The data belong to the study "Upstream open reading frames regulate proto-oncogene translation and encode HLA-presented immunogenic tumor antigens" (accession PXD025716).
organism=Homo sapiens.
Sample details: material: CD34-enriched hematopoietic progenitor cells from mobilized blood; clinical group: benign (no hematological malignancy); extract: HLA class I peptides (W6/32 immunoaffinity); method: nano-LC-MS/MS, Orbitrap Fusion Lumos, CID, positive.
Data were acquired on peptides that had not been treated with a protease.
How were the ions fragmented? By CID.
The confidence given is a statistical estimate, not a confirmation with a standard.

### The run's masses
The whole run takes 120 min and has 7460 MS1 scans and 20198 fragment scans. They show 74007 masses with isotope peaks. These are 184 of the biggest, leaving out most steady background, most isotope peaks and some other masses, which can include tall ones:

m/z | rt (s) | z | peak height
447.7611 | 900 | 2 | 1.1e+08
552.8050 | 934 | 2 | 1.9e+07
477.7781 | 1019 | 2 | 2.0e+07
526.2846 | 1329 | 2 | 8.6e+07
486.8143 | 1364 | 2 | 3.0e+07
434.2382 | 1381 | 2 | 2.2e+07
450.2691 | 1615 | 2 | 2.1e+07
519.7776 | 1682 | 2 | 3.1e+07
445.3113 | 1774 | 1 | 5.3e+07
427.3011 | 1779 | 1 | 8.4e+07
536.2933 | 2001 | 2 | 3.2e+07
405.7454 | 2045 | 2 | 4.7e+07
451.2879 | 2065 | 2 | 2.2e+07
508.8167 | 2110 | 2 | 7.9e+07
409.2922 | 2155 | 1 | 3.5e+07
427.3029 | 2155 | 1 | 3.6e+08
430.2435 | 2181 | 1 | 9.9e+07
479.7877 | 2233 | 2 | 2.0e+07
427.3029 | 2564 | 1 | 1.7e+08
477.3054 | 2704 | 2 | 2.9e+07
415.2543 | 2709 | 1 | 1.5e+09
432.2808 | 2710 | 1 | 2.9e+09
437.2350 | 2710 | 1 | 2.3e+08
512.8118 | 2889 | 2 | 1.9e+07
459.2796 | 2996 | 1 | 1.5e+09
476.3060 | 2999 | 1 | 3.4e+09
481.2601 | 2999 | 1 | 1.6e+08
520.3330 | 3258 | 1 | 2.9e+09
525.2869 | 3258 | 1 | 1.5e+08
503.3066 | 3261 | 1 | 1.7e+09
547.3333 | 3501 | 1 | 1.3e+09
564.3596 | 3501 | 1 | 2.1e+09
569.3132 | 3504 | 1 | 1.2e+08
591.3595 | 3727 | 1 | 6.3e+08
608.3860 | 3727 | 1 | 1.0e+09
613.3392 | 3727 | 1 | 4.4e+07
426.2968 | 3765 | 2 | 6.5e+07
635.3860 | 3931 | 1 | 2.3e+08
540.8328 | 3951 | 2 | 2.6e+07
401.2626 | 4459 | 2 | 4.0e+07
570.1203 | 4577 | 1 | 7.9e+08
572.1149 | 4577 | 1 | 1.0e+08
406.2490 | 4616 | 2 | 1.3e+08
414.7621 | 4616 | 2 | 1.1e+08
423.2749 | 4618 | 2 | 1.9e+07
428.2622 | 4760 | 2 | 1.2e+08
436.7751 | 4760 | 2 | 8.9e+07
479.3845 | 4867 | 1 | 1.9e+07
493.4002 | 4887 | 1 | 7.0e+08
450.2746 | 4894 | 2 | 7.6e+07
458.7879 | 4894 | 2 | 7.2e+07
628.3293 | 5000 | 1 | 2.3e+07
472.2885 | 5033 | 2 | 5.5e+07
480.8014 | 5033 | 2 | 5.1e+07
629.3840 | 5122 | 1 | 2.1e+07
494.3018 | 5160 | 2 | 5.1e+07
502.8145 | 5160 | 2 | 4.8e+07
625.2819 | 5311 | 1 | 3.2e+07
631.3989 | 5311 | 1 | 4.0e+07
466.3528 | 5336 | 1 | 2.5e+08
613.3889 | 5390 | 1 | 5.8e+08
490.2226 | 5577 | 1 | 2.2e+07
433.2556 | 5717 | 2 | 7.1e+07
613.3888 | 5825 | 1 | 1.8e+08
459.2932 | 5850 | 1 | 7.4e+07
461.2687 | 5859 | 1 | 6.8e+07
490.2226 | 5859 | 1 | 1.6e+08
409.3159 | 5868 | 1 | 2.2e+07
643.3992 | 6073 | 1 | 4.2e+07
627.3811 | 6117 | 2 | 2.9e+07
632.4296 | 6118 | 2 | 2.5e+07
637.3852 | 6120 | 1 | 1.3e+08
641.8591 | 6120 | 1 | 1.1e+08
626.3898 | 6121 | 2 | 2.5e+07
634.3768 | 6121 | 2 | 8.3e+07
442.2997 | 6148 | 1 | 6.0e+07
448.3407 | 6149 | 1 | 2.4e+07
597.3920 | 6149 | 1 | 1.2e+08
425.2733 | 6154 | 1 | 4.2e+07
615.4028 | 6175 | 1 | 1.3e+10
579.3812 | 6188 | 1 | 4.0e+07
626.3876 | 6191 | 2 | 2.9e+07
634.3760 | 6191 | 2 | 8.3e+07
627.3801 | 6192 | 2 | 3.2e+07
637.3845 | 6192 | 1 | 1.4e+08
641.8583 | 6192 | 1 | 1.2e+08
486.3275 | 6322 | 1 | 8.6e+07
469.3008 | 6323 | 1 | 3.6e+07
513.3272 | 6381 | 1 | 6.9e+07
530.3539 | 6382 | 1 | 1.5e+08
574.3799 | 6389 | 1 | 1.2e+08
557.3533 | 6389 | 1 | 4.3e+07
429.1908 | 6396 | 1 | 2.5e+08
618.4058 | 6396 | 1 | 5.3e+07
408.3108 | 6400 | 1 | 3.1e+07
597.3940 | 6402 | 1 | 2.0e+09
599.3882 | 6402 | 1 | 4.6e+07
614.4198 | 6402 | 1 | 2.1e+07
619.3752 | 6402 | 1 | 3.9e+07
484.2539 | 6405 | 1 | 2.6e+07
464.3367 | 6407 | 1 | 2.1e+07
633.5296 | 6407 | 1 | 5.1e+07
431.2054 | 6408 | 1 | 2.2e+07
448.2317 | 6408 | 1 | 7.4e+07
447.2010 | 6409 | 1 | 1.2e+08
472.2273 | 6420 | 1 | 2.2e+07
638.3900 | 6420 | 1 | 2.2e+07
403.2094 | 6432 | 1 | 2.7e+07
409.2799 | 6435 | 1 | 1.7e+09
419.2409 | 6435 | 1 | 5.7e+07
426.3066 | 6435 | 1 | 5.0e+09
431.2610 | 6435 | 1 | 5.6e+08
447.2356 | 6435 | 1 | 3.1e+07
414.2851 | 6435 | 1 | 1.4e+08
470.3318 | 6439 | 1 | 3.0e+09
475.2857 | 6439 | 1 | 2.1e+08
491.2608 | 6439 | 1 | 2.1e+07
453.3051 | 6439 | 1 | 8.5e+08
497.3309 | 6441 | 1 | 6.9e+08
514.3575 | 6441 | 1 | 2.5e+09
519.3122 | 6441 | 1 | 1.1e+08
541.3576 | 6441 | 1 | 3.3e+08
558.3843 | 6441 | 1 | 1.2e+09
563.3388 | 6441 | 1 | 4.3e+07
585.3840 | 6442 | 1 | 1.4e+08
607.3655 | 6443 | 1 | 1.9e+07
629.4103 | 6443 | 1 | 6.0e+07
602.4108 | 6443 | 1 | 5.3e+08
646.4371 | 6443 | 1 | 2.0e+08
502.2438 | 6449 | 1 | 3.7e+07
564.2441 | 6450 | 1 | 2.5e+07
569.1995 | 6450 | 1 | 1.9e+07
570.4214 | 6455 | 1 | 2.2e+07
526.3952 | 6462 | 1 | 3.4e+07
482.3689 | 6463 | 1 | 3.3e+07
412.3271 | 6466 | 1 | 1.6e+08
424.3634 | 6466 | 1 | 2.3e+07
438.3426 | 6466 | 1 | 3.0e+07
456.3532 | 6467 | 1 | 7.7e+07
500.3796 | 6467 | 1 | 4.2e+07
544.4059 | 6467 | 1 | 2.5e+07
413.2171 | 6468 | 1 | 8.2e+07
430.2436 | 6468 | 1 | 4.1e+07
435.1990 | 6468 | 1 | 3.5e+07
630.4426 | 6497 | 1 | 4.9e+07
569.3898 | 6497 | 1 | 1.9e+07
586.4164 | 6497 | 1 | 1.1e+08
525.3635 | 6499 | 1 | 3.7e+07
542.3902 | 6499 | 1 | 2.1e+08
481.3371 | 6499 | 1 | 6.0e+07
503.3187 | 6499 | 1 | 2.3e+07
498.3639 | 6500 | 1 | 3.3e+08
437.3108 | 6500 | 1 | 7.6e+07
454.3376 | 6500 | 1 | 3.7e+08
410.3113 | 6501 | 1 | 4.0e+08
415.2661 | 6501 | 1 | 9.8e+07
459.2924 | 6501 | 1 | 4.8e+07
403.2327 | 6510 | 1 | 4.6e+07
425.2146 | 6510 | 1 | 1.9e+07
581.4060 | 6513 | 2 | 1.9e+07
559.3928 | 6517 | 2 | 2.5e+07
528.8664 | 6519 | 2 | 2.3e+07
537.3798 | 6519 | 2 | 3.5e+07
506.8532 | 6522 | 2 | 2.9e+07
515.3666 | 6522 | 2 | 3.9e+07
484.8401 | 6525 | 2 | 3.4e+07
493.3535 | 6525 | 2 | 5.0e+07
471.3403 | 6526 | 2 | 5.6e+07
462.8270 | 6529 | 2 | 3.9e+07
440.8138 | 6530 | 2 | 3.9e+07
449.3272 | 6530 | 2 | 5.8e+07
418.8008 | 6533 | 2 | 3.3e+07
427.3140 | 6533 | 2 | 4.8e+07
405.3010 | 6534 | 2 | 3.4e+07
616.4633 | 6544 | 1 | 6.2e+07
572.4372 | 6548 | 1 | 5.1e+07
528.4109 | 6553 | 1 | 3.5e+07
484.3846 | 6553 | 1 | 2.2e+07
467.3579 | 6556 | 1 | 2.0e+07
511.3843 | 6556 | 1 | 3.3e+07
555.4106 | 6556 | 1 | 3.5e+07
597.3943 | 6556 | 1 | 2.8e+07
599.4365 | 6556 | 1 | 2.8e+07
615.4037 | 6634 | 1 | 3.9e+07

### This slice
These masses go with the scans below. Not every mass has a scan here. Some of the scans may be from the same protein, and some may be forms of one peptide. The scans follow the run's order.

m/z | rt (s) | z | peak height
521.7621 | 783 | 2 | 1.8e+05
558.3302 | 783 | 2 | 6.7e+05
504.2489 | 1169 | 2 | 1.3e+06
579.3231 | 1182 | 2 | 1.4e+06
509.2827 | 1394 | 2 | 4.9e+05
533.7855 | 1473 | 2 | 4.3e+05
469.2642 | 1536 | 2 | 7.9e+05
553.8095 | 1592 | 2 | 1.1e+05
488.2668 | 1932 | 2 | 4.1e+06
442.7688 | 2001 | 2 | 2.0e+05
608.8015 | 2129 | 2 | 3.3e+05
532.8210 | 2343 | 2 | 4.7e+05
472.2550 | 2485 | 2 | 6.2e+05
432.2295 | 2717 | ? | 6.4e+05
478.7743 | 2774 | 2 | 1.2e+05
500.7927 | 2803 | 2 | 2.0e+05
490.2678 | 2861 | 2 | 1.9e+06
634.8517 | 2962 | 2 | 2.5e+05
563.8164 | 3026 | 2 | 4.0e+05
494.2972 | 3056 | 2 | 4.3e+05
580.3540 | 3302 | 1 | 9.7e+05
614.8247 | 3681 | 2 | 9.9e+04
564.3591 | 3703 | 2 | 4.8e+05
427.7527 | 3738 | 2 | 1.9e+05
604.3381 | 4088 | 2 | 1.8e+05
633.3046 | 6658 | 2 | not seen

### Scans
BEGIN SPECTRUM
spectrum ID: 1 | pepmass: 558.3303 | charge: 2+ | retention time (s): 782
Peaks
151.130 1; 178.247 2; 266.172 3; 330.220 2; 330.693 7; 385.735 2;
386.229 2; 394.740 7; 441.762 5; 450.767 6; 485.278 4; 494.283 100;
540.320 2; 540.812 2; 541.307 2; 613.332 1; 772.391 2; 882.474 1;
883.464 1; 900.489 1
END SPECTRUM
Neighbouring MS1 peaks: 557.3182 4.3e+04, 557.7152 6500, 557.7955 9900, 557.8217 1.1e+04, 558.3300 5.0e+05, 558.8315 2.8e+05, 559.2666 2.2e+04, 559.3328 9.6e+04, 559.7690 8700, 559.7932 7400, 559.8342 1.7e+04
Suggested sequence: VVEERIRSK
Match probability: 0.99
Protein: Telomere length regulation protein TEL2 homolog (TELO2, Q9Y4R8)
Assigned peaks:
m/z 330.22: y5^2+
m/z 394.74: y6^2+
m/z 613.33: b5
m/z 441.76: b7^2+
m/z 485.28: b8^2+
m/z 385.74: y6-H2O^2+
m/z 386.23: y6-NH3^2+
m/z 900.49: y7-NH3

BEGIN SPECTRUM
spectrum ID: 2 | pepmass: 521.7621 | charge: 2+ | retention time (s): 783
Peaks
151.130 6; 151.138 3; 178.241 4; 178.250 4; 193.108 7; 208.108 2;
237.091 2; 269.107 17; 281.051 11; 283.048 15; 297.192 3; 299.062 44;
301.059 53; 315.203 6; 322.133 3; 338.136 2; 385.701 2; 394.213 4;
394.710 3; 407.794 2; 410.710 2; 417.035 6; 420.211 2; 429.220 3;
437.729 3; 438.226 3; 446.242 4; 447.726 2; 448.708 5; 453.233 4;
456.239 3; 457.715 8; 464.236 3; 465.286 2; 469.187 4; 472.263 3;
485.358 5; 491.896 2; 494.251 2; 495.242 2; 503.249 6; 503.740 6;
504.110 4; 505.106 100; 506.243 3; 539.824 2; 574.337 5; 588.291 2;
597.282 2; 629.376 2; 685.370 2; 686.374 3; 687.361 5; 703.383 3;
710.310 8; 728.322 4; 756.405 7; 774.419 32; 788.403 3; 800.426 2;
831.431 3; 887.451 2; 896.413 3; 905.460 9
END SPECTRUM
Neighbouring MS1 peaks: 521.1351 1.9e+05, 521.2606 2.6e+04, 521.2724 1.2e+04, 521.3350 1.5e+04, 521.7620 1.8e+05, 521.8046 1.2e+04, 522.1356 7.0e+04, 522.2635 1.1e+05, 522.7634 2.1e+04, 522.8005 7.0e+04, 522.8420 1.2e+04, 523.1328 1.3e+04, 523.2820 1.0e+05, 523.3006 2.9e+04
Suggested sequence: HMAEKMPAK
Match probability: 0.99
Protein: IQCJ-SCHIP1 readthrough transcript protein (IQCJ-SCHIP1, B3KU38) (or a close relative)
Assigned peaks:
m/z 315.20: y3
m/z 446.24: y4
m/z 574.34: y5
m/z 703.38: y6
m/z 774.42: y7
m/z 905.46: y8
m/z 453.23: y8^2+
m/z 269.11: b2
m/z 469.19: b4
m/z 597.28: b5
m/z 728.32: b6
m/z 896.41: b8
m/z 448.71: b8^2+
m/z 297.19: y3-H2O
m/z 429.22: y4-NH3
m/z 685.37: y6-H2O
m/z 756.41: y7-H2O
m/z 887.45: y8-H2O
m/z 322.13: b3-H2O
m/z 710.31: b6-H2O

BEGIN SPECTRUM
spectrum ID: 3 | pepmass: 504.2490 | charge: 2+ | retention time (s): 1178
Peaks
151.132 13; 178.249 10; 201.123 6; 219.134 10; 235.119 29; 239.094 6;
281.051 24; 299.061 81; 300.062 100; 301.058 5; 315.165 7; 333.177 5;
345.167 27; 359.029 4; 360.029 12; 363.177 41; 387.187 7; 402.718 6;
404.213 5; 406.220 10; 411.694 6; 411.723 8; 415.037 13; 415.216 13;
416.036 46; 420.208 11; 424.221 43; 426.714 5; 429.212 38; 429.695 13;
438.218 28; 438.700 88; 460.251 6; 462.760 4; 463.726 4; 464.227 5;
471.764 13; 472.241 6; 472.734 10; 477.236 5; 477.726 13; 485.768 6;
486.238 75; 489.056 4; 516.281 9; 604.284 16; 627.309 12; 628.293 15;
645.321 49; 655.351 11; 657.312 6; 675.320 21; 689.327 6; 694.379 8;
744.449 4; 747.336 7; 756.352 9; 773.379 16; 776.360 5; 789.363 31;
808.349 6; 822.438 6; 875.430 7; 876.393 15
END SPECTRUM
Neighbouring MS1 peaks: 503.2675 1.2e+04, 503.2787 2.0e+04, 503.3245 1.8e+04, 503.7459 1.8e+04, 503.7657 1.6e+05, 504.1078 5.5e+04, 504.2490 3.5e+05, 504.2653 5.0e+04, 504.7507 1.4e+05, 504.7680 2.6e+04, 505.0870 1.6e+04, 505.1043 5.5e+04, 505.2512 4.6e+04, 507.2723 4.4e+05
Suggested sequence: HPQPGSANSL
Match probability: 0.99
Protein: Shieldin complex subunit 1 (SHLD1, Q8IYI0)
Assigned peaks:
m/z 219.13: y2
m/z 333.18: y3
m/z 404.21: y4
m/z 645.32: y7
m/z 773.38: y8
m/z 235.12: b2
m/z 363.18: b3
m/z 604.28: b6
m/z 675.32: b7
m/z 789.36: b8
m/z 876.39: b9
m/z 438.70: b9^2+
m/z 201.12: y2-H2O
m/z 315.17: y3-H2O
m/z 387.19: y4-NH3
m/z 627.31: y7-H2O
m/z 628.29: y7-NH3
m/z 756.35: y8-NH3
m/z 345.17: b3-H2O
m/z 657.31: b7-H2O
m/z 429.70: b9-H2O^2+

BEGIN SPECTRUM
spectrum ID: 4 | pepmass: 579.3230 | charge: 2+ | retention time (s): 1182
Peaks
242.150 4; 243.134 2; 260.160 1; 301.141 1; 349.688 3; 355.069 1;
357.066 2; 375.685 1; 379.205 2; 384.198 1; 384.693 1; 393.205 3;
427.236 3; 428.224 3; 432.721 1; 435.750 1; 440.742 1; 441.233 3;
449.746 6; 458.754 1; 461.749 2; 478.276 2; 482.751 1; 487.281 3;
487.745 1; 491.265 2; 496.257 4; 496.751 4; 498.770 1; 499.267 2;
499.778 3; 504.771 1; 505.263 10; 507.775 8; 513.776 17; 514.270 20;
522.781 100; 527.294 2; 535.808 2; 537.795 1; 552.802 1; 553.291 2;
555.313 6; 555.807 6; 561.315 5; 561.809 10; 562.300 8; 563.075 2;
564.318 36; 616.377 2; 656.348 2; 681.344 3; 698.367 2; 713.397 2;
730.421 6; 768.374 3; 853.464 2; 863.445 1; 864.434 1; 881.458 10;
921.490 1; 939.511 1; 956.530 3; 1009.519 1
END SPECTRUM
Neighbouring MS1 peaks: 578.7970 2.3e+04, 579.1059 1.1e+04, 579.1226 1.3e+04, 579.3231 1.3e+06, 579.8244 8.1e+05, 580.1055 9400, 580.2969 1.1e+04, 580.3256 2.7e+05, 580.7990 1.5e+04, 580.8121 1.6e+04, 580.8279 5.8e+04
Suggested sequence: SPSRNRSLQL
Match probability: 0.99
Protein: MAP7 domain-containing protein 1 (MAP7D1, Q3KQU3)
Assigned peaks:
m/z 260.16: y2
m/z 616.38: y5
m/z 730.42: y6
m/z 487.28: y8^2+
m/z 535.81: y9^2+
m/z 428.22: b4
m/z 698.37: b6
m/z 349.69: b6^2+
m/z 393.21: b7^2+
m/z 449.75: b8^2+
m/z 513.78: b9^2+
m/z 242.15: y2-H2O
m/z 243.13: y2-NH3
m/z 713.40: y6-NH3
m/z 956.53: y8-NH3
m/z 478.28: y8-H2O^2+
m/z 527.29: y9-NH3^2+
m/z 681.34: b6-NH3
m/z 768.37: b7-NH3
m/z 384.20: b7-H2O^2+
m/z 384.69: b7-NH3^2+
m/z 881.46: b8-NH3
m/z 440.74: b8-H2O^2+
m/z 441.23: b8-NH3^2+
m/z 1009.52: b9-NH3
m/z 504.77: b9-H2O^2+
m/z 505.26: b9-NH3^2+

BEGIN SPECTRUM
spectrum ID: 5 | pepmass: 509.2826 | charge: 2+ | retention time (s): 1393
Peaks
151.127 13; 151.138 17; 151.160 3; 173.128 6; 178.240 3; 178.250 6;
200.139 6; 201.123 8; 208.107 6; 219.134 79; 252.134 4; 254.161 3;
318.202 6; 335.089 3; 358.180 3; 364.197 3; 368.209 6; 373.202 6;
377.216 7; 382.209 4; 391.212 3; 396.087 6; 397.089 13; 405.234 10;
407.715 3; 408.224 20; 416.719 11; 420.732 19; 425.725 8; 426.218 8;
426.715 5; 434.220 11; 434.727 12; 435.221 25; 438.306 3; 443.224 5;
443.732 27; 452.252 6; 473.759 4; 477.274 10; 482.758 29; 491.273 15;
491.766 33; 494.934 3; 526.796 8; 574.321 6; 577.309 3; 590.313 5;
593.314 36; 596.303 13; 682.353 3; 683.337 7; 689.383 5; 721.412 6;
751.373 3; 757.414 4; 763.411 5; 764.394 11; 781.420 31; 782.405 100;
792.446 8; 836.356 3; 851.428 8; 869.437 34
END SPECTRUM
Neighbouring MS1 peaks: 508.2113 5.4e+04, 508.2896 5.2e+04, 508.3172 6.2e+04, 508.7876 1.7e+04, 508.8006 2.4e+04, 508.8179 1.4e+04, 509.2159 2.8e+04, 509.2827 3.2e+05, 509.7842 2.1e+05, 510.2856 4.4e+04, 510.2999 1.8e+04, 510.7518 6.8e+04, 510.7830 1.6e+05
Suggested sequence: QPAKTSSVSL
Match probability: 0.99
Protein: Zinc finger CCCH-type antiviral protein 1 (ZC3HAV1, Q7Z2W4)
Assigned peaks:
m/z 219.13: y2
m/z 318.20: y3
m/z 405.23: y4
m/z 593.31: y6
m/z 721.41: y7
m/z 792.45: y8
m/z 443.73: b9^2+
m/z 201.12: y2-H2O
m/z 208.11: b2-H2O
m/z 408.22: b4-NH3
m/z 596.30: b6-NH3
m/z 682.35: b7-H2O
m/z 683.34: b7-NH3
m/z 781.42: b8-H2O
m/z 782.41: b8-NH3
m/z 391.21: b8-H2O^2+
m/z 869.44: b9-NH3
m/z 434.73: b9-H2O^2+
m/z 435.22: b9-NH3^2+
m/z 200.14: AK internal

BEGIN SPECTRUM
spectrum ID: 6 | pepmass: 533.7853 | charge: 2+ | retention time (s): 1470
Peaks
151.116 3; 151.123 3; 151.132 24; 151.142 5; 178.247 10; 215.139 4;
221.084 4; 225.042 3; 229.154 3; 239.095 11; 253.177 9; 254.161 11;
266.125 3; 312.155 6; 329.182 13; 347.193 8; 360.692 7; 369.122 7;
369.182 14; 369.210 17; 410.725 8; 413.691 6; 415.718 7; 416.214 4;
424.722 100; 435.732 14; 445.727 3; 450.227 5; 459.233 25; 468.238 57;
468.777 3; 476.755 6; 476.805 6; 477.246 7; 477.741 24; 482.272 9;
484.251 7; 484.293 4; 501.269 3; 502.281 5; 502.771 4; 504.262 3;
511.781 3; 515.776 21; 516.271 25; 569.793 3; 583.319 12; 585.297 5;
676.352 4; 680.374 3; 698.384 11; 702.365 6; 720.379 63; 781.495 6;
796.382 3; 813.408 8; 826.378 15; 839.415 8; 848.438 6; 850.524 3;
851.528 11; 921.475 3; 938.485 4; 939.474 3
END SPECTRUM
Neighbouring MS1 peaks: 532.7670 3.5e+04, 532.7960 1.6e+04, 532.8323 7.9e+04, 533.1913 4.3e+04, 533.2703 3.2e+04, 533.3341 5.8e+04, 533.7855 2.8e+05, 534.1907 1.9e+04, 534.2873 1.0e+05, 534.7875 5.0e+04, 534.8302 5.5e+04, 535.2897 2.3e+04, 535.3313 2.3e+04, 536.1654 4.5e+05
Suggested sequence: RPDITHQSL
Match probability: 0.99
Protein: Ribosomal RNA small subunit methyltransferase NEP1 (EMG1, Q92979)
Assigned peaks:
m/z 347.19: y3
m/z 484.25: y4
m/z 585.30: y5
m/z 698.38: y6
m/z 813.41: y7
m/z 254.16: b2
m/z 482.27: b4
m/z 583.32: b5
m/z 720.38: b6
m/z 360.69: b6^2+
m/z 848.44: b7
m/z 424.72: b7^2+
m/z 468.24: b8^2+
m/z 329.18: y3-H2O
m/z 680.37: y6-H2O
m/z 796.38: y7-NH3
m/z 702.37: b6-H2O
m/z 415.72: b7-H2O^2+
m/z 459.23: b8-H2O^2+
m/z 215.14: IT internal
m/z 266.13: HQ internal

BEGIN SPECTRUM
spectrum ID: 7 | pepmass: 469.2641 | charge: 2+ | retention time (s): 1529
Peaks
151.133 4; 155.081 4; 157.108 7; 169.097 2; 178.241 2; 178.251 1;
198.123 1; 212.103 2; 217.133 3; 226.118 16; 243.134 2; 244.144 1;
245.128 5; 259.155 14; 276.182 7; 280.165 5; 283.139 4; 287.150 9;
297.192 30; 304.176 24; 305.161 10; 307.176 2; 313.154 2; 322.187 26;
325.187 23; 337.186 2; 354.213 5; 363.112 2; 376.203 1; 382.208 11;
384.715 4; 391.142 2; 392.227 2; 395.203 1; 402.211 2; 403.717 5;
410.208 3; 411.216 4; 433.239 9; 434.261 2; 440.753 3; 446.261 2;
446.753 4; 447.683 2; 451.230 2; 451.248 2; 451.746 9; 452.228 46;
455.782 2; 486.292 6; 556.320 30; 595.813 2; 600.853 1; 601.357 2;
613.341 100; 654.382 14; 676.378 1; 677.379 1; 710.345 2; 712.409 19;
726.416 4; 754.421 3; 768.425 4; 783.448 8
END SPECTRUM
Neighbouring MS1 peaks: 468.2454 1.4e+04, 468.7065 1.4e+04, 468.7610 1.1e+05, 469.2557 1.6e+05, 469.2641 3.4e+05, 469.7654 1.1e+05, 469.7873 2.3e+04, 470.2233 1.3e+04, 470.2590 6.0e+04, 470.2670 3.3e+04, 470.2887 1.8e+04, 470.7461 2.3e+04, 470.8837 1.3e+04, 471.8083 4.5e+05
Suggested sequence: GPAVGPRGNL
Match probability: 0.99
Protein: Matrin-3 (MATR3, P43243)
Assigned peaks:
m/z 556.32: y5
m/z 613.34: y6
m/z 307.18: y6^2+
m/z 712.41: y7
m/z 783.45: y8
m/z 392.23: y8^2+
m/z 440.75: y9^2+
m/z 155.08: b2
m/z 226.12: b3
m/z 325.19: b4
m/z 382.21: b5
m/z 403.72: b9^2+
m/z 395.20: b9-NH3^2+
m/z 198.12: a3
m/z 297.19: a4
m/z 354.21: a5
m/z 169.10: PA internal

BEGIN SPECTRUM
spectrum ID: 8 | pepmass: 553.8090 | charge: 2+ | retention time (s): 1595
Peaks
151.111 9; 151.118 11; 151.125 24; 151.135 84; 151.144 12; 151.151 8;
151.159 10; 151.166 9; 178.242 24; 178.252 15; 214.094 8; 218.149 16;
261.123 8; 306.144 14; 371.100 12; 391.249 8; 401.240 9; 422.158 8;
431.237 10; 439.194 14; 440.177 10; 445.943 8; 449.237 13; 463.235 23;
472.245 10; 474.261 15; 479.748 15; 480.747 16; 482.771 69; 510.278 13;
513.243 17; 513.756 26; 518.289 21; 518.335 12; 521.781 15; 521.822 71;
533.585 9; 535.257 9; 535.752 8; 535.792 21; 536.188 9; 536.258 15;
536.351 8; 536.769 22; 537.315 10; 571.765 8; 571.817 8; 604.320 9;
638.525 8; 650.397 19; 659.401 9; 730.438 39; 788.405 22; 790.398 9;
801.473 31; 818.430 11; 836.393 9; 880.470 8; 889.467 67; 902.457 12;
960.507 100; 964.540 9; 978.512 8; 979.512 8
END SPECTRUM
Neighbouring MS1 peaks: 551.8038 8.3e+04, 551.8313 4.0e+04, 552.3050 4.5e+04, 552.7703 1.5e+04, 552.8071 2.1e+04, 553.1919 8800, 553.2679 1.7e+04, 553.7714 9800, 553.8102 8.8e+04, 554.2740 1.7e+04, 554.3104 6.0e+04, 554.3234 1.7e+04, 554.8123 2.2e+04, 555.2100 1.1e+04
Suggested sequence: AAYAARWVAK
Match probability: 0.99
Protein: S-adenosylmethionine synthase isoform type-2 (MAT2A, P31153) (or a close relative)
Assigned peaks:
m/z 218.15: y2
m/z 659.40: y5
m/z 730.44: y6
m/z 801.47: y7
m/z 401.24: y7^2+
m/z 964.54: y8
m/z 482.77: y8^2+
m/z 518.29: y9^2+
m/z 306.14: b3
m/z 604.32: b6
m/z 790.40: b7
m/z 889.47: b8
m/z 960.51: b9
m/z 474.26: y8-NH3^2+
m/z 472.25: b9-NH3^2+

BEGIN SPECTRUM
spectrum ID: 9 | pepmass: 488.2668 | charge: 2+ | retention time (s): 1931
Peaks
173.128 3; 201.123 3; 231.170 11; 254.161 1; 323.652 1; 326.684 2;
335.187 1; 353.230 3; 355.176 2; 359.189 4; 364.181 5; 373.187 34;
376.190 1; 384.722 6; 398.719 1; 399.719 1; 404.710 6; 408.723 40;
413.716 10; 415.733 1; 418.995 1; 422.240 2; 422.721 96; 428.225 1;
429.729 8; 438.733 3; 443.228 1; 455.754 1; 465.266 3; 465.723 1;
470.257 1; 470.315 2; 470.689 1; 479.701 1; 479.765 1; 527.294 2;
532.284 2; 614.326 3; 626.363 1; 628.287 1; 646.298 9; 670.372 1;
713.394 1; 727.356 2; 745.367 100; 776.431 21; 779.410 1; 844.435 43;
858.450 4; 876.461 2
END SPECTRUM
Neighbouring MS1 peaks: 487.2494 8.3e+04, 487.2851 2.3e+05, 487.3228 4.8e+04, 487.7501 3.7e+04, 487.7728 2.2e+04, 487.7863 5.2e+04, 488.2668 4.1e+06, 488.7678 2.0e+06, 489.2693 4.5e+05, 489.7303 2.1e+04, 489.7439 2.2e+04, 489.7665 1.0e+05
Suggested sequence: VPRSSSMVL
Match probability: 0.99
Protein: E3 ubiquitin-protein ligase MARCHF7 (MARCHF7, Q9H992)
Assigned peaks:
m/z 231.17: y2
m/z 779.41: y7
m/z 876.46: y8
m/z 438.73: y8^2+
m/z 353.23: b3
m/z 527.29: b5
m/z 614.33: b6
m/z 745.37: b7
m/z 373.19: b7^2+
m/z 844.44: b8
m/z 422.72: b8^2+
m/z 858.45: y8-H2O
m/z 429.73: y8-H2O^2+
m/z 727.36: b7-H2O
m/z 364.18: b7-H2O^2+
m/z 413.72: b8-H2O^2+
m/z 254.16: PR internal
m/z 428.23: PRSS internal
m/z 646.30: PRSSSM internal

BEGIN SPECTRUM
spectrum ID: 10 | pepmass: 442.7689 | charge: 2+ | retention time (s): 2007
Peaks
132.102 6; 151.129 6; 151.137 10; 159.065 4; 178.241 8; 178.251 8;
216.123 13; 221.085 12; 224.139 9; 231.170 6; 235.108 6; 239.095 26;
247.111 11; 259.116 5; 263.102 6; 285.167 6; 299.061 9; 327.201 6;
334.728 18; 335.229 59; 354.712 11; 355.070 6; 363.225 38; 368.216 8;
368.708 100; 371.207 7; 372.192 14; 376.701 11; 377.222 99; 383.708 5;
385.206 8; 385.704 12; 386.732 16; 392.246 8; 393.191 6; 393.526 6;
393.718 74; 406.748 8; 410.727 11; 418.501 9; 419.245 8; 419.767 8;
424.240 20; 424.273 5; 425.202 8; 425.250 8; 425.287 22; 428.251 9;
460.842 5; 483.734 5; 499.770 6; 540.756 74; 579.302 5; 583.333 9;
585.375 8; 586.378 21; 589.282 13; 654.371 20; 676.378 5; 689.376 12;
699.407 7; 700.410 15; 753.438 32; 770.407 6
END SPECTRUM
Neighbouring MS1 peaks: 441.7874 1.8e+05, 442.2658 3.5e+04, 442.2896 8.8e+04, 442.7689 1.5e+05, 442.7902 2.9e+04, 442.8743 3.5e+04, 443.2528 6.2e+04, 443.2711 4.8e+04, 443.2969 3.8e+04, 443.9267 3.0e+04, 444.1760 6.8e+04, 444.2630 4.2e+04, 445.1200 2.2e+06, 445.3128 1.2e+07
Suggested sequence: GARLGQAVL
Match probability: 0.95
Protein: Exostosin-2 (EXT2, Q93063)
Assigned peaks:
m/z 132.10: y1
m/z 231.17: y2
m/z 285.17: b3
m/z 583.33: b6
m/z 654.37: b7
m/z 753.44: b8
m/z 377.22: b8^2+
m/z 368.22: b8-H2O^2+
m/z 368.71: b8-NH3^2+

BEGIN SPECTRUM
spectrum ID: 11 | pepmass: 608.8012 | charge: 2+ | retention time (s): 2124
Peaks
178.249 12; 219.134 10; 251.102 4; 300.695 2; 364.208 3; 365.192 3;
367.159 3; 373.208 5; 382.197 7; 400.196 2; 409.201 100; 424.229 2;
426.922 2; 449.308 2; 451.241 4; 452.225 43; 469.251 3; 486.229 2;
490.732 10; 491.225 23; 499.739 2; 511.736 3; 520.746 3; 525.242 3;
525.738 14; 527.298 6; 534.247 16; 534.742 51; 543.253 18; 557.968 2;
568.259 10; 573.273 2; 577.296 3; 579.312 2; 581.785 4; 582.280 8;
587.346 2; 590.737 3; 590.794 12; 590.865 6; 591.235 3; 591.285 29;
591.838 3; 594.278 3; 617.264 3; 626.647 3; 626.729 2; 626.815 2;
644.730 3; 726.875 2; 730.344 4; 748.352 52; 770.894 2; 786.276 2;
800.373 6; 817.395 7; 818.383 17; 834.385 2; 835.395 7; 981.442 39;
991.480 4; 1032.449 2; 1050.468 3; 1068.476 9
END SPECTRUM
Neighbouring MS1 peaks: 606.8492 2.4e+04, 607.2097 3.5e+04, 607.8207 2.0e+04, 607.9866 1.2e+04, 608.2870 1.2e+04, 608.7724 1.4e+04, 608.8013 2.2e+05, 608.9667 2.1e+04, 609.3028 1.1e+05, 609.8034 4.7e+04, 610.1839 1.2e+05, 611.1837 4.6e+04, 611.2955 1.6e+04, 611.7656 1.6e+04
Suggested sequence: QPRSPGPDYSL
Match probability: 0.99
Protein: Zinc finger protein Gfi-1 (GFI1, Q99684)
Assigned peaks:
m/z 219.13: y2
m/z 382.20: y3
m/z 594.28: y5
m/z 748.35: y7
m/z 991.48: y9
m/z 469.25: b4
m/z 835.40: b8
m/z 499.74: b9^2+
m/z 543.25: b10^2+
m/z 730.34: y7-H2O
m/z 364.21: b3-H2O
m/z 365.19: b3-NH3
m/z 451.24: b4-H2O
m/z 452.23: b4-NH3
m/z 817.40: b8-H2O
m/z 818.38: b8-NH3
m/z 409.20: b8-H2O^2+
m/z 981.44: b9-NH3
m/z 490.73: b9-H2O^2+
m/z 491.23: b9-NH3^2+
m/z 1068.48: b10-NH3
m/z 534.25: b10-H2O^2+
m/z 534.74: b10-NH3^2+
m/z 251.10: YS internal
m/z 367.16: PGPD internal

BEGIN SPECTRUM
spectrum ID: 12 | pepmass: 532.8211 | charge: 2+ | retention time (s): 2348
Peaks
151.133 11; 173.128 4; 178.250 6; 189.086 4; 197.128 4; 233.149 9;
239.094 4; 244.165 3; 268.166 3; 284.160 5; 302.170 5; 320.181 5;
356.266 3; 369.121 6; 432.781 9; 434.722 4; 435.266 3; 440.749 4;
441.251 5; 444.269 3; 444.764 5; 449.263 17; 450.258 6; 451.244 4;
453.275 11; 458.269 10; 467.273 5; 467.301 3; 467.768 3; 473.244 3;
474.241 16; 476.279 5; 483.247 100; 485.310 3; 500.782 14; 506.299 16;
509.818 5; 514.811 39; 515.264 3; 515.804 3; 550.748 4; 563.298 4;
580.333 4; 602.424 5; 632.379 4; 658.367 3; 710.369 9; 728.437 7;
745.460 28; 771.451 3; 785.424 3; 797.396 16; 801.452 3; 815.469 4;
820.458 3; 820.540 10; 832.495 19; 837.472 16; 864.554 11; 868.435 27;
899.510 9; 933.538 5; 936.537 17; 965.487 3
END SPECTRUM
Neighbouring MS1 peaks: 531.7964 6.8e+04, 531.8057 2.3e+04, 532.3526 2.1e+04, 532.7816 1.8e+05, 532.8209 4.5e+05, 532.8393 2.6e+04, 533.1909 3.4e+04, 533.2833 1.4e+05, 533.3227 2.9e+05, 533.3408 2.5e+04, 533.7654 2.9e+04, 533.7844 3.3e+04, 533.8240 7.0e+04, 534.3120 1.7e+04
Suggested sequence: KVKEFLSTL
Match probability: 0.99
Protein: Deoxycytidine kinase (DCK, P27707)
Assigned peaks:
m/z 233.15: y2
m/z 320.18: y3
m/z 580.33: y5
m/z 837.47: y7
m/z 936.54: y8
m/z 356.27: b3
m/z 485.31: b4
m/z 632.38: b5
m/z 745.46: b6
m/z 832.50: b7
m/z 933.54: b8
m/z 467.27: b8^2+
m/z 302.17: y3-H2O
m/z 467.30: b4-H2O
m/z 728.44: b6-NH3
m/z 815.47: b7-NH3
m/z 458.27: b8-H2O^2+

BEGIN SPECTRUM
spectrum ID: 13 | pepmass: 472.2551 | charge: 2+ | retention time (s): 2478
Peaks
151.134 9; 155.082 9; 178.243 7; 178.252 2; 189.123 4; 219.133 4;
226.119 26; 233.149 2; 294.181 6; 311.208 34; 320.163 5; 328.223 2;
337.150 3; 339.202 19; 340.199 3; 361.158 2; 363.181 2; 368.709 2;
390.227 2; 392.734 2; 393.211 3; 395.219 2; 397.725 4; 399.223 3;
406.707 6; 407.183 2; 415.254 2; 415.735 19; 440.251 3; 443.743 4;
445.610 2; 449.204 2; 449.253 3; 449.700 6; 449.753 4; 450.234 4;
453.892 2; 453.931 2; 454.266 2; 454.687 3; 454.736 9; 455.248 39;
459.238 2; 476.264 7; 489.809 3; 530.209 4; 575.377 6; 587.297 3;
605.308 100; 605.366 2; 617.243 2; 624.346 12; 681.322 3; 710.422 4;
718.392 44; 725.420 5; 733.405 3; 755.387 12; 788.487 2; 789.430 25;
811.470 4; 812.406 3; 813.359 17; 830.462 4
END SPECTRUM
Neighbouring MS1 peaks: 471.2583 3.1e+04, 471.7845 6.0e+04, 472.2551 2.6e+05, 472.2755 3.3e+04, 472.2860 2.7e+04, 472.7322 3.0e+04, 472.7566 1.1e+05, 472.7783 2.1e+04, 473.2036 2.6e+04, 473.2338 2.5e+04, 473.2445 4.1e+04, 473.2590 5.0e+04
Suggested sequence: GPAIERMGL
Match probability: 0.99
Protein: Heterogeneous nuclear ribonucleoprotein M (HNRNPM, P52272)
Assigned peaks:
m/z 189.12: y2
m/z 320.16: y3
m/z 476.26: y4
m/z 605.31: y5
m/z 718.39: y6
m/z 789.43: y7
m/z 395.22: y7^2+
m/z 443.74: y8^2+
m/z 155.08: b2
m/z 226.12: b3
m/z 339.20: b4
m/z 624.35: b6
m/z 755.39: b7
m/z 812.41: b8
m/z 406.71: b8^2+
m/z 459.24: y4-NH3
m/z 587.30: y5-H2O
m/z 450.23: b5-H2O
m/z 311.21: a4
Probably co-isolated: GPNVTKITL, charge 2, m/z 471.78; its peaks: y2 233.15, y5 575.38, b7 710.42, y7 788.49, b8 811.47

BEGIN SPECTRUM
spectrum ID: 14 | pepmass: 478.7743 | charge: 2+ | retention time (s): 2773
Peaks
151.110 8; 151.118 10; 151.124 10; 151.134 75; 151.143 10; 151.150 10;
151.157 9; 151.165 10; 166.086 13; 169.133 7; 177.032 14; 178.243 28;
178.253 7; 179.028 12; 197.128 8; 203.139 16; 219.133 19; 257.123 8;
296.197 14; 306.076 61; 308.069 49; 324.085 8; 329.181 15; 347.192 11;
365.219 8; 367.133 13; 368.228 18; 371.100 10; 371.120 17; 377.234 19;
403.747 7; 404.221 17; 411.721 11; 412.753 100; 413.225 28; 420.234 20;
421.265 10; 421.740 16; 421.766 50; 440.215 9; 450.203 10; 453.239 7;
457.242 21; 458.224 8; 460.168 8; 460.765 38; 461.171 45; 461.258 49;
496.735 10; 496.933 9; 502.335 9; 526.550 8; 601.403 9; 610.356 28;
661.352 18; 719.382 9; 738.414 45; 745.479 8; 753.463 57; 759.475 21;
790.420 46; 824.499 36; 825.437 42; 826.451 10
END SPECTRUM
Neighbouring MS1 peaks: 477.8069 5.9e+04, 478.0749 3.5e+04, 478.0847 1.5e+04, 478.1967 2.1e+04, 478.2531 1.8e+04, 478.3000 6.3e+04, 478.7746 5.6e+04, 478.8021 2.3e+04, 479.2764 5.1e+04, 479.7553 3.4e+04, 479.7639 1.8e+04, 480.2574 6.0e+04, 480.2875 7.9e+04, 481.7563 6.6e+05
Suggested sequence: VPVSVQQSL
Match probability: 0.99
Protein: Programmed cell death 6-interacting protein (PDCD6IP, Q8WUM4)
Assigned peaks:
m/z 219.13: y2
m/z 347.19: y3
m/z 661.35: y6
m/z 197.13: b2
m/z 296.20: b3
m/z 610.36: b6
m/z 738.41: b7
m/z 329.18: y3-H2O
m/z 457.24: y4-H2O
m/z 458.22: y4-NH3
m/z 365.22: b4-H2O
m/z 169.13: a2

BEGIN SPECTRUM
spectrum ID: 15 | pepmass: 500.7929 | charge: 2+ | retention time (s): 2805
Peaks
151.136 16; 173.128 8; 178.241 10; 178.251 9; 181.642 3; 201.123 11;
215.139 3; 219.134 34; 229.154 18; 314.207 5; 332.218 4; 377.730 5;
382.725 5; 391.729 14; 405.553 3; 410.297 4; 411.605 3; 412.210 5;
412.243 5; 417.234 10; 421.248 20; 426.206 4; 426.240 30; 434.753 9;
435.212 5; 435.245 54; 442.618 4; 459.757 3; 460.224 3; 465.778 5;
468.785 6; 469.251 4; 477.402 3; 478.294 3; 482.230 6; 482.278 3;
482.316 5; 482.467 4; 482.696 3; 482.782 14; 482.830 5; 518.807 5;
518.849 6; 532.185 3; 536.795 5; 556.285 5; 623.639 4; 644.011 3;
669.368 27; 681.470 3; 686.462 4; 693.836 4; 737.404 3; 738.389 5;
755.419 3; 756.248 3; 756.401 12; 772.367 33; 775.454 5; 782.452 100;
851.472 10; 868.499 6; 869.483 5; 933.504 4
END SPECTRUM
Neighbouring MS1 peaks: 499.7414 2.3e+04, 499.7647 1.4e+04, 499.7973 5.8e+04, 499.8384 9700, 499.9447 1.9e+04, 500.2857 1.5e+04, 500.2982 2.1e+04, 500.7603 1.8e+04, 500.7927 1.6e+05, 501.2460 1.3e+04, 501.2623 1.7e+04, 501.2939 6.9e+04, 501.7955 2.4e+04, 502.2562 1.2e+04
Suggested sequence: GPRSASLLSL
Match probability: 0.99
Protein: G-protein-signaling modulator 3 (GPSM3, Q9Y4H4)
Assigned peaks:
m/z 219.13: y2
m/z 332.22: y3
m/z 469.25: b5
m/z 556.29: b6
m/z 669.37: b7
m/z 782.45: b8
m/z 391.73: b8^2+
m/z 869.48: b9
m/z 435.25: b9^2+
m/z 201.12: y2-H2O
m/z 314.21: y3-H2O
m/z 382.73: b8-H2O^2+
m/z 851.47: b9-H2O
m/z 426.24: b9-H2O^2+

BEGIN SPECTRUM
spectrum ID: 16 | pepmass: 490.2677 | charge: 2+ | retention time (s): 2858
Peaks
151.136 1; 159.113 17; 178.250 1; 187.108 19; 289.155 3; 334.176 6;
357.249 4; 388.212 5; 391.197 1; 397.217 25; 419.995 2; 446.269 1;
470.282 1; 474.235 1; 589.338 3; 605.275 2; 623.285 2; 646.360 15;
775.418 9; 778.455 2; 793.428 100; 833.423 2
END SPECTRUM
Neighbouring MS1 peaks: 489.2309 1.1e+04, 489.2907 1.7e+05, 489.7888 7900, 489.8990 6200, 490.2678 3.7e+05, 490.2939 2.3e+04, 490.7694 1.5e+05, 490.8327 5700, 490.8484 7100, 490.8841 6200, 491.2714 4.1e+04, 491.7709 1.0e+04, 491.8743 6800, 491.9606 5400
Suggested sequence: SVFGTMPLK
Match probability: 0.99
Protein: Exostosin-2 (EXT2, Q93063)
Assigned peaks:
m/z 357.25: y3
m/z 589.34: y5
m/z 646.36: y6
m/z 793.43: y7
m/z 397.22: y7^2+
m/z 187.11: b2
m/z 334.18: b3
m/z 391.20: b4
m/z 623.29: b6
m/z 833.42: b8
m/z 470.28: y4-H2O
m/z 775.42: y7-H2O
m/z 388.21: y7-H2O^2+
m/z 474.24: b5-H2O
m/z 605.28: b6-H2O
m/z 159.11: a2

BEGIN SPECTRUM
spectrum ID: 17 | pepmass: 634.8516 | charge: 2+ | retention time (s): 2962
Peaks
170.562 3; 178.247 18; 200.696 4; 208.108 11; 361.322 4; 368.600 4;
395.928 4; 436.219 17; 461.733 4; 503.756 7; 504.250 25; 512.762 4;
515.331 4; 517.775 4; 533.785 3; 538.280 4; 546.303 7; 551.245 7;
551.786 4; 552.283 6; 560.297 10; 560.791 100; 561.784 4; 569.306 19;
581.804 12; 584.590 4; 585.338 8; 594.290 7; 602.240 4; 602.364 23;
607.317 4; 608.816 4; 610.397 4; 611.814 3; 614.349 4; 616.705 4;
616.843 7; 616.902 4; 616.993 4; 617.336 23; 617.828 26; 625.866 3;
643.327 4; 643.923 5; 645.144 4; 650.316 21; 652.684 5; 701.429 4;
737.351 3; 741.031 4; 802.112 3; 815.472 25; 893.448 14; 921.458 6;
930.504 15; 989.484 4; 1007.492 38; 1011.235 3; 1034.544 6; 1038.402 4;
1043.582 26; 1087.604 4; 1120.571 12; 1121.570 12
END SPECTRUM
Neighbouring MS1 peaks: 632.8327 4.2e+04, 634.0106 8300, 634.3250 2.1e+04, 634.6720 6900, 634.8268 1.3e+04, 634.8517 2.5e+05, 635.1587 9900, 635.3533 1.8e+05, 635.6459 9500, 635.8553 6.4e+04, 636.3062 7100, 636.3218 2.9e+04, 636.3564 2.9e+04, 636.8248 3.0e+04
Suggested sequence: QPIDNVSRNLL
Match probability: 0.99
Protein: Integrator complex subunit 1 (INTS1, Q8N201)
Assigned peaks:
m/z 515.33: y4
m/z 602.36: y5
m/z 701.43: y6
m/z 815.47: y7
m/z 930.50: y8
m/z 1043.58: y9
m/z 512.76: b9^2+
m/z 569.31: b10^2+
m/z 585.34: y5-NH3
m/z 208.11: b2-H2O
m/z 436.22: b4-H2O
m/z 551.25: b5-NH3
m/z 650.32: b6-NH3
m/z 737.35: b7-NH3
m/z 893.45: b8-NH3
m/z 1007.49: b9-NH3
m/z 503.76: b9-H2O^2+
m/z 504.25: b9-NH3^2+
m/z 1120.57: b10-NH3
m/z 560.30: b10-H2O^2+
m/z 560.79: b10-NH3^2+
m/z 1121.57: b10-NH3 iso1

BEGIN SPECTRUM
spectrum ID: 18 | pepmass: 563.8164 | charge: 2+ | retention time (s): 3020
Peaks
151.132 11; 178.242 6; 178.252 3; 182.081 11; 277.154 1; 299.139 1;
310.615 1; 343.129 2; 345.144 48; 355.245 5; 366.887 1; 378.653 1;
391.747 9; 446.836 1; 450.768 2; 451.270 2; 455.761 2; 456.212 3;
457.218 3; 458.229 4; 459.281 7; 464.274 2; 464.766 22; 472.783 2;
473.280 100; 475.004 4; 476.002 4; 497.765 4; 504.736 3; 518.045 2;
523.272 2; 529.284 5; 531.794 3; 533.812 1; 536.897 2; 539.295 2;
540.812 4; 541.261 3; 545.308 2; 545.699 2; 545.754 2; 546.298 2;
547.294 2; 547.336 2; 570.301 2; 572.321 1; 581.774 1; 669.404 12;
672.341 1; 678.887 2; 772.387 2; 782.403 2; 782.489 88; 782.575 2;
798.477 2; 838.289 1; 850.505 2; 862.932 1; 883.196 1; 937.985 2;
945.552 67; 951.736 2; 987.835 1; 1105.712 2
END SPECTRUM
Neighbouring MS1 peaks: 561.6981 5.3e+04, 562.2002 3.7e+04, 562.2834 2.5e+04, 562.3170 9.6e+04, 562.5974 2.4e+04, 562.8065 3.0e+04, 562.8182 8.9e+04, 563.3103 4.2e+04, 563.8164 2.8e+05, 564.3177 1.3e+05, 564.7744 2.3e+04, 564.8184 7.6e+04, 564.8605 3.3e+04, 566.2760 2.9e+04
Suggested sequence: RVVSNLLYY
Match probability: 0.98
Protein: PRA1 family protein 3 (ARL6IP5, O75915)
Assigned peaks:
m/z 182.08: y1
m/z 345.14: y2
m/z 458.23: y3
m/z 772.39: y6
m/z 355.25: b3
m/z 669.40: b6
m/z 782.49: b7
m/z 391.75: b7^2+
m/z 945.55: b8
m/z 473.28: b8^2+
m/z 539.30: b5-NH3
m/z 464.27: b8-H2O^2+
m/z 464.77: b8-NH3^2+
m/z 277.15: LY internal

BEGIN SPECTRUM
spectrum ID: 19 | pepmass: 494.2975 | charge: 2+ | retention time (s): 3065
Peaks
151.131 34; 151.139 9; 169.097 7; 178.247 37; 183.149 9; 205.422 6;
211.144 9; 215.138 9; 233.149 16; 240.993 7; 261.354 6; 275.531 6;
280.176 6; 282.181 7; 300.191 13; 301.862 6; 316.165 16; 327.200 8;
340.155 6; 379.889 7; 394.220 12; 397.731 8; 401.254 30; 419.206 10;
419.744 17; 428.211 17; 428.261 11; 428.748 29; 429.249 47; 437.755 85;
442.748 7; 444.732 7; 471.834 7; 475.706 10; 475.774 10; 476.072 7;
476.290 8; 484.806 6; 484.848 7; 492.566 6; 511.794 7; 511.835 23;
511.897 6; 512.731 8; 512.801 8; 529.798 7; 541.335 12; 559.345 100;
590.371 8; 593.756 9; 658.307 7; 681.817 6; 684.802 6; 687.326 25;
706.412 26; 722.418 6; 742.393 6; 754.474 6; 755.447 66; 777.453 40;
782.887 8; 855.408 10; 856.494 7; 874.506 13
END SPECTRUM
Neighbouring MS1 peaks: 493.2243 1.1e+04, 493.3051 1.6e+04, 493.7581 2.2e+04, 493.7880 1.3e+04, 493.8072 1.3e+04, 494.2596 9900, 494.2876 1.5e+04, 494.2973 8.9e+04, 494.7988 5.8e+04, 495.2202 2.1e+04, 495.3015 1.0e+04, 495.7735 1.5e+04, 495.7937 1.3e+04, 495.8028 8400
Suggested sequence: LPAFPTKTL
Match probability: 0.99
Protein: FERM domain-containing protein 4B (FRMD4B, Q9Y2L6)
Assigned peaks:
m/z 233.15: y2
m/z 559.35: y5
m/z 280.18: y5^2+
m/z 706.41: y6
m/z 777.45: y7
m/z 874.51: y8
m/z 437.76: y8^2+
m/z 211.14: b2
m/z 282.18: b3
m/z 429.25: b4
m/z 755.45: b7
m/z 856.49: b8
m/z 428.75: b8^2+
m/z 215.14: y2-H2O
m/z 541.34: y5-H2O
m/z 419.74: b8-H2O^2+
m/z 183.15: a2
m/z 401.25: a4
m/z 169.10: PA internal
m/z 316.17: PAF internal
m/z 327.20: PTK internal
Probably co-isolated: FPFHSAPAL, charge 2, m/z 493.76; its peaks: y3 300.19, b6 687.33, y7 742.39, b8 855.41

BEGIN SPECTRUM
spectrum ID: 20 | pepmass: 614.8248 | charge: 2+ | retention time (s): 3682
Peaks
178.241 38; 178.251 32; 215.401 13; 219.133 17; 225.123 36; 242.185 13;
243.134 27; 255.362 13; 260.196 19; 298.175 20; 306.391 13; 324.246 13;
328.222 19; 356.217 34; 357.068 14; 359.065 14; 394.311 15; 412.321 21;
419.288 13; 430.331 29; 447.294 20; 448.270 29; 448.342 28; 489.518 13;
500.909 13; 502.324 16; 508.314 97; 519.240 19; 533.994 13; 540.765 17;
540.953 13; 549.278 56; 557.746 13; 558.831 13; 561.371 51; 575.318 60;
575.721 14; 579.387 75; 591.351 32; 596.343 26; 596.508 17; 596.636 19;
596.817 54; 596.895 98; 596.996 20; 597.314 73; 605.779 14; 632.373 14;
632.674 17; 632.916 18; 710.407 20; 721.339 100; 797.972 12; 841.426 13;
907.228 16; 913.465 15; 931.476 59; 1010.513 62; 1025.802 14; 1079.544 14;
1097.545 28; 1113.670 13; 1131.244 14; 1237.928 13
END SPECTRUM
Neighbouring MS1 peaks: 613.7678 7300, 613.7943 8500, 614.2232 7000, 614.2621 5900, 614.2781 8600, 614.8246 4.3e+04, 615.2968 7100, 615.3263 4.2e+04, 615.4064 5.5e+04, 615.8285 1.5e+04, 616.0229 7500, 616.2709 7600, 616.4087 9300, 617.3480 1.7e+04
Suggested sequence: SPLPLTTGNESL
Match probability: 0.90
Protein: Rho family-interacting cell polarization regulator 2 (RIPOR2, Q9Y4F9)
Assigned peaks:
m/z 219.13: y2
m/z 519.24: y5
m/z 721.34: y7
m/z 931.48: y9
m/z 298.18: b3
m/z 508.31: b5
m/z 710.41: b7
m/z 1010.51: b10
m/z 1097.55: b11
m/z 913.47: y9-H2O
m/z 591.35: b6-H2O
m/z 1079.54: b11-H2O

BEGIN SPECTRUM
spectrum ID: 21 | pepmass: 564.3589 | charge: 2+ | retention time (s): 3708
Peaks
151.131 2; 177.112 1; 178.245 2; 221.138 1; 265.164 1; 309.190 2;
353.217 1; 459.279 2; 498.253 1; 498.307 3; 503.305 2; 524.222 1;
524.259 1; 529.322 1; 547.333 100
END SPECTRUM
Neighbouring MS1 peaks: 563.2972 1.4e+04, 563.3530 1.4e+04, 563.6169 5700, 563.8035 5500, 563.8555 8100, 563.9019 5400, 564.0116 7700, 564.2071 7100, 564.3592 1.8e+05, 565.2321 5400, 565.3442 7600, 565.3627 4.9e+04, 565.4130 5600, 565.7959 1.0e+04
Suggested sequence: unassigned

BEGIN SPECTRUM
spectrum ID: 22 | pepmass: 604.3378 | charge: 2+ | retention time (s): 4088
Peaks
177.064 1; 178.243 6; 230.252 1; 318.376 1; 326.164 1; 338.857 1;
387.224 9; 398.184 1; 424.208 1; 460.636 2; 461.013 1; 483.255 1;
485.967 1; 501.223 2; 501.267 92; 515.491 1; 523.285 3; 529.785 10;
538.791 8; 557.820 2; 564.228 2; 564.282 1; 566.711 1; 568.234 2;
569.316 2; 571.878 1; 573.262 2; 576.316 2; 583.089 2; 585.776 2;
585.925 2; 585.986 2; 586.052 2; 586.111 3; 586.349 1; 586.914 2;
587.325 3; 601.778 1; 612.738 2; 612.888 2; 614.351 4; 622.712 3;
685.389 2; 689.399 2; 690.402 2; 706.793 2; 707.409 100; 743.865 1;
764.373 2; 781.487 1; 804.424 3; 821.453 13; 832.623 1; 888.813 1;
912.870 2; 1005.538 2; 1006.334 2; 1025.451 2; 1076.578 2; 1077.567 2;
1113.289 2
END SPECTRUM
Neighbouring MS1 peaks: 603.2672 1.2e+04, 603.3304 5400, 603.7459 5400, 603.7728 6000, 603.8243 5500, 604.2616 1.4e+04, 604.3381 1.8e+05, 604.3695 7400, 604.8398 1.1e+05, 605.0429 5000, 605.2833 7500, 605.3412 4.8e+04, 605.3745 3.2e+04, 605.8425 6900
Suggested sequence: SPPQLALNPSAL
Match probability: 0.99
Protein: Fetuin-B (FETUB, Q9UGM5)
Assigned peaks:
m/z 387.22: y4
m/z 501.27: y5
m/z 614.35: y6
m/z 685.39: y7
m/z 523.29: b5
m/z 707.41: b7
m/z 821.45: b8
m/z 1005.54: b10
m/z 1076.58: b11
m/z 483.26: y5-H2O
m/z 576.32: b6-H2O
m/z 689.40: b7-H2O
m/z 804.42: b8-NH3

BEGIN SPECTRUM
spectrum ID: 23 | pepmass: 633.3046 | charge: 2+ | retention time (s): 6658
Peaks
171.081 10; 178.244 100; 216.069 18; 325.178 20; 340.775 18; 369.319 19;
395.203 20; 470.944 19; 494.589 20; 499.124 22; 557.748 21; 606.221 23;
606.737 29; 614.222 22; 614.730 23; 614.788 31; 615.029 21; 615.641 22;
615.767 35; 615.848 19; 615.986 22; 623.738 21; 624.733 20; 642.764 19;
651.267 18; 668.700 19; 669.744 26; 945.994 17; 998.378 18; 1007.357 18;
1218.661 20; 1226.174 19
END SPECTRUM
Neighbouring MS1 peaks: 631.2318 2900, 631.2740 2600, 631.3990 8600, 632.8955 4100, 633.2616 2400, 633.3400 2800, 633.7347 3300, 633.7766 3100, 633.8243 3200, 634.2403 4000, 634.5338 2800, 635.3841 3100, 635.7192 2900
Suggested sequence: none found

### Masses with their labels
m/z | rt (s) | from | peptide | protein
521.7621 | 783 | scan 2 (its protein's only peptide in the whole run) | HMAEKMPAK | IQCJ-SCHIP1 (or a close relative) (rests on one peptide)
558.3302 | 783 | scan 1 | VVEERIRSK | TELO2
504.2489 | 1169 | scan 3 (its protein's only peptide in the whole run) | HPQPGSANSL | SHLD1 (rests on one peptide)
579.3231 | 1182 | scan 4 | SPSRNRSLQL | MAP7D1
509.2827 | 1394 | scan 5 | QPAKTSSVSL | ZC3HAV1
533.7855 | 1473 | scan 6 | RPDITHQSL | EMG1
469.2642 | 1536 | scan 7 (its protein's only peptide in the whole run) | GPAVGPRGNL | MATR3 (rests on one peptide)
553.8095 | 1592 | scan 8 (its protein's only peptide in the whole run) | AAYAARWVAK | MAT2A (or a close relative) (rests on one peptide)
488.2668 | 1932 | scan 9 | VPRSSSMVL | MARCHF7
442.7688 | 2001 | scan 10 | GARLGQAVL | EXT2
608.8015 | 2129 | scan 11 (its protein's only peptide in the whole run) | QPRSPGPDYSL | GFI1 (rests on one peptide)
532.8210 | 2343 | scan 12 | KVKEFLSTL | DCK
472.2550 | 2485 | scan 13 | GPAIERMGL | HNRNPM
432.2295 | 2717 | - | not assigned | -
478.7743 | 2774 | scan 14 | VPVSVQQSL | PDCD6IP
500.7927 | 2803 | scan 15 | GPRSASLLSL | GPSM3
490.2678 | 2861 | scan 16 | SVFGTMPLK | EXT2
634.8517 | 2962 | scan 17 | QPIDNVSRNLL | INTS1
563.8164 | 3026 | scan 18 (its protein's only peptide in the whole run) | RVVSNLLYY | ARL6IP5 (rests on one peptide)
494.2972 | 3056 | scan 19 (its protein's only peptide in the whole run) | LPAFPTKTL | FRMD4B (rests on one peptide)
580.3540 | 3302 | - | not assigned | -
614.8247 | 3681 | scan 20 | SPLPLTTGNESL | RIPOR2
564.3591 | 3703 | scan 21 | not assigned | -
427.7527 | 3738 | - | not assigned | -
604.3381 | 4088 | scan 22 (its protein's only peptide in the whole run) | SPPQLALNPSAL | FETUB (rests on one peptide)
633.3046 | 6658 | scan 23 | not assigned | -

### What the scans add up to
- Scans 10 and 16: 2 peptides of Exostosin-2 (EXT2, Q93063). These scans cover residues 323-331 and 682-690 of its 718 residues.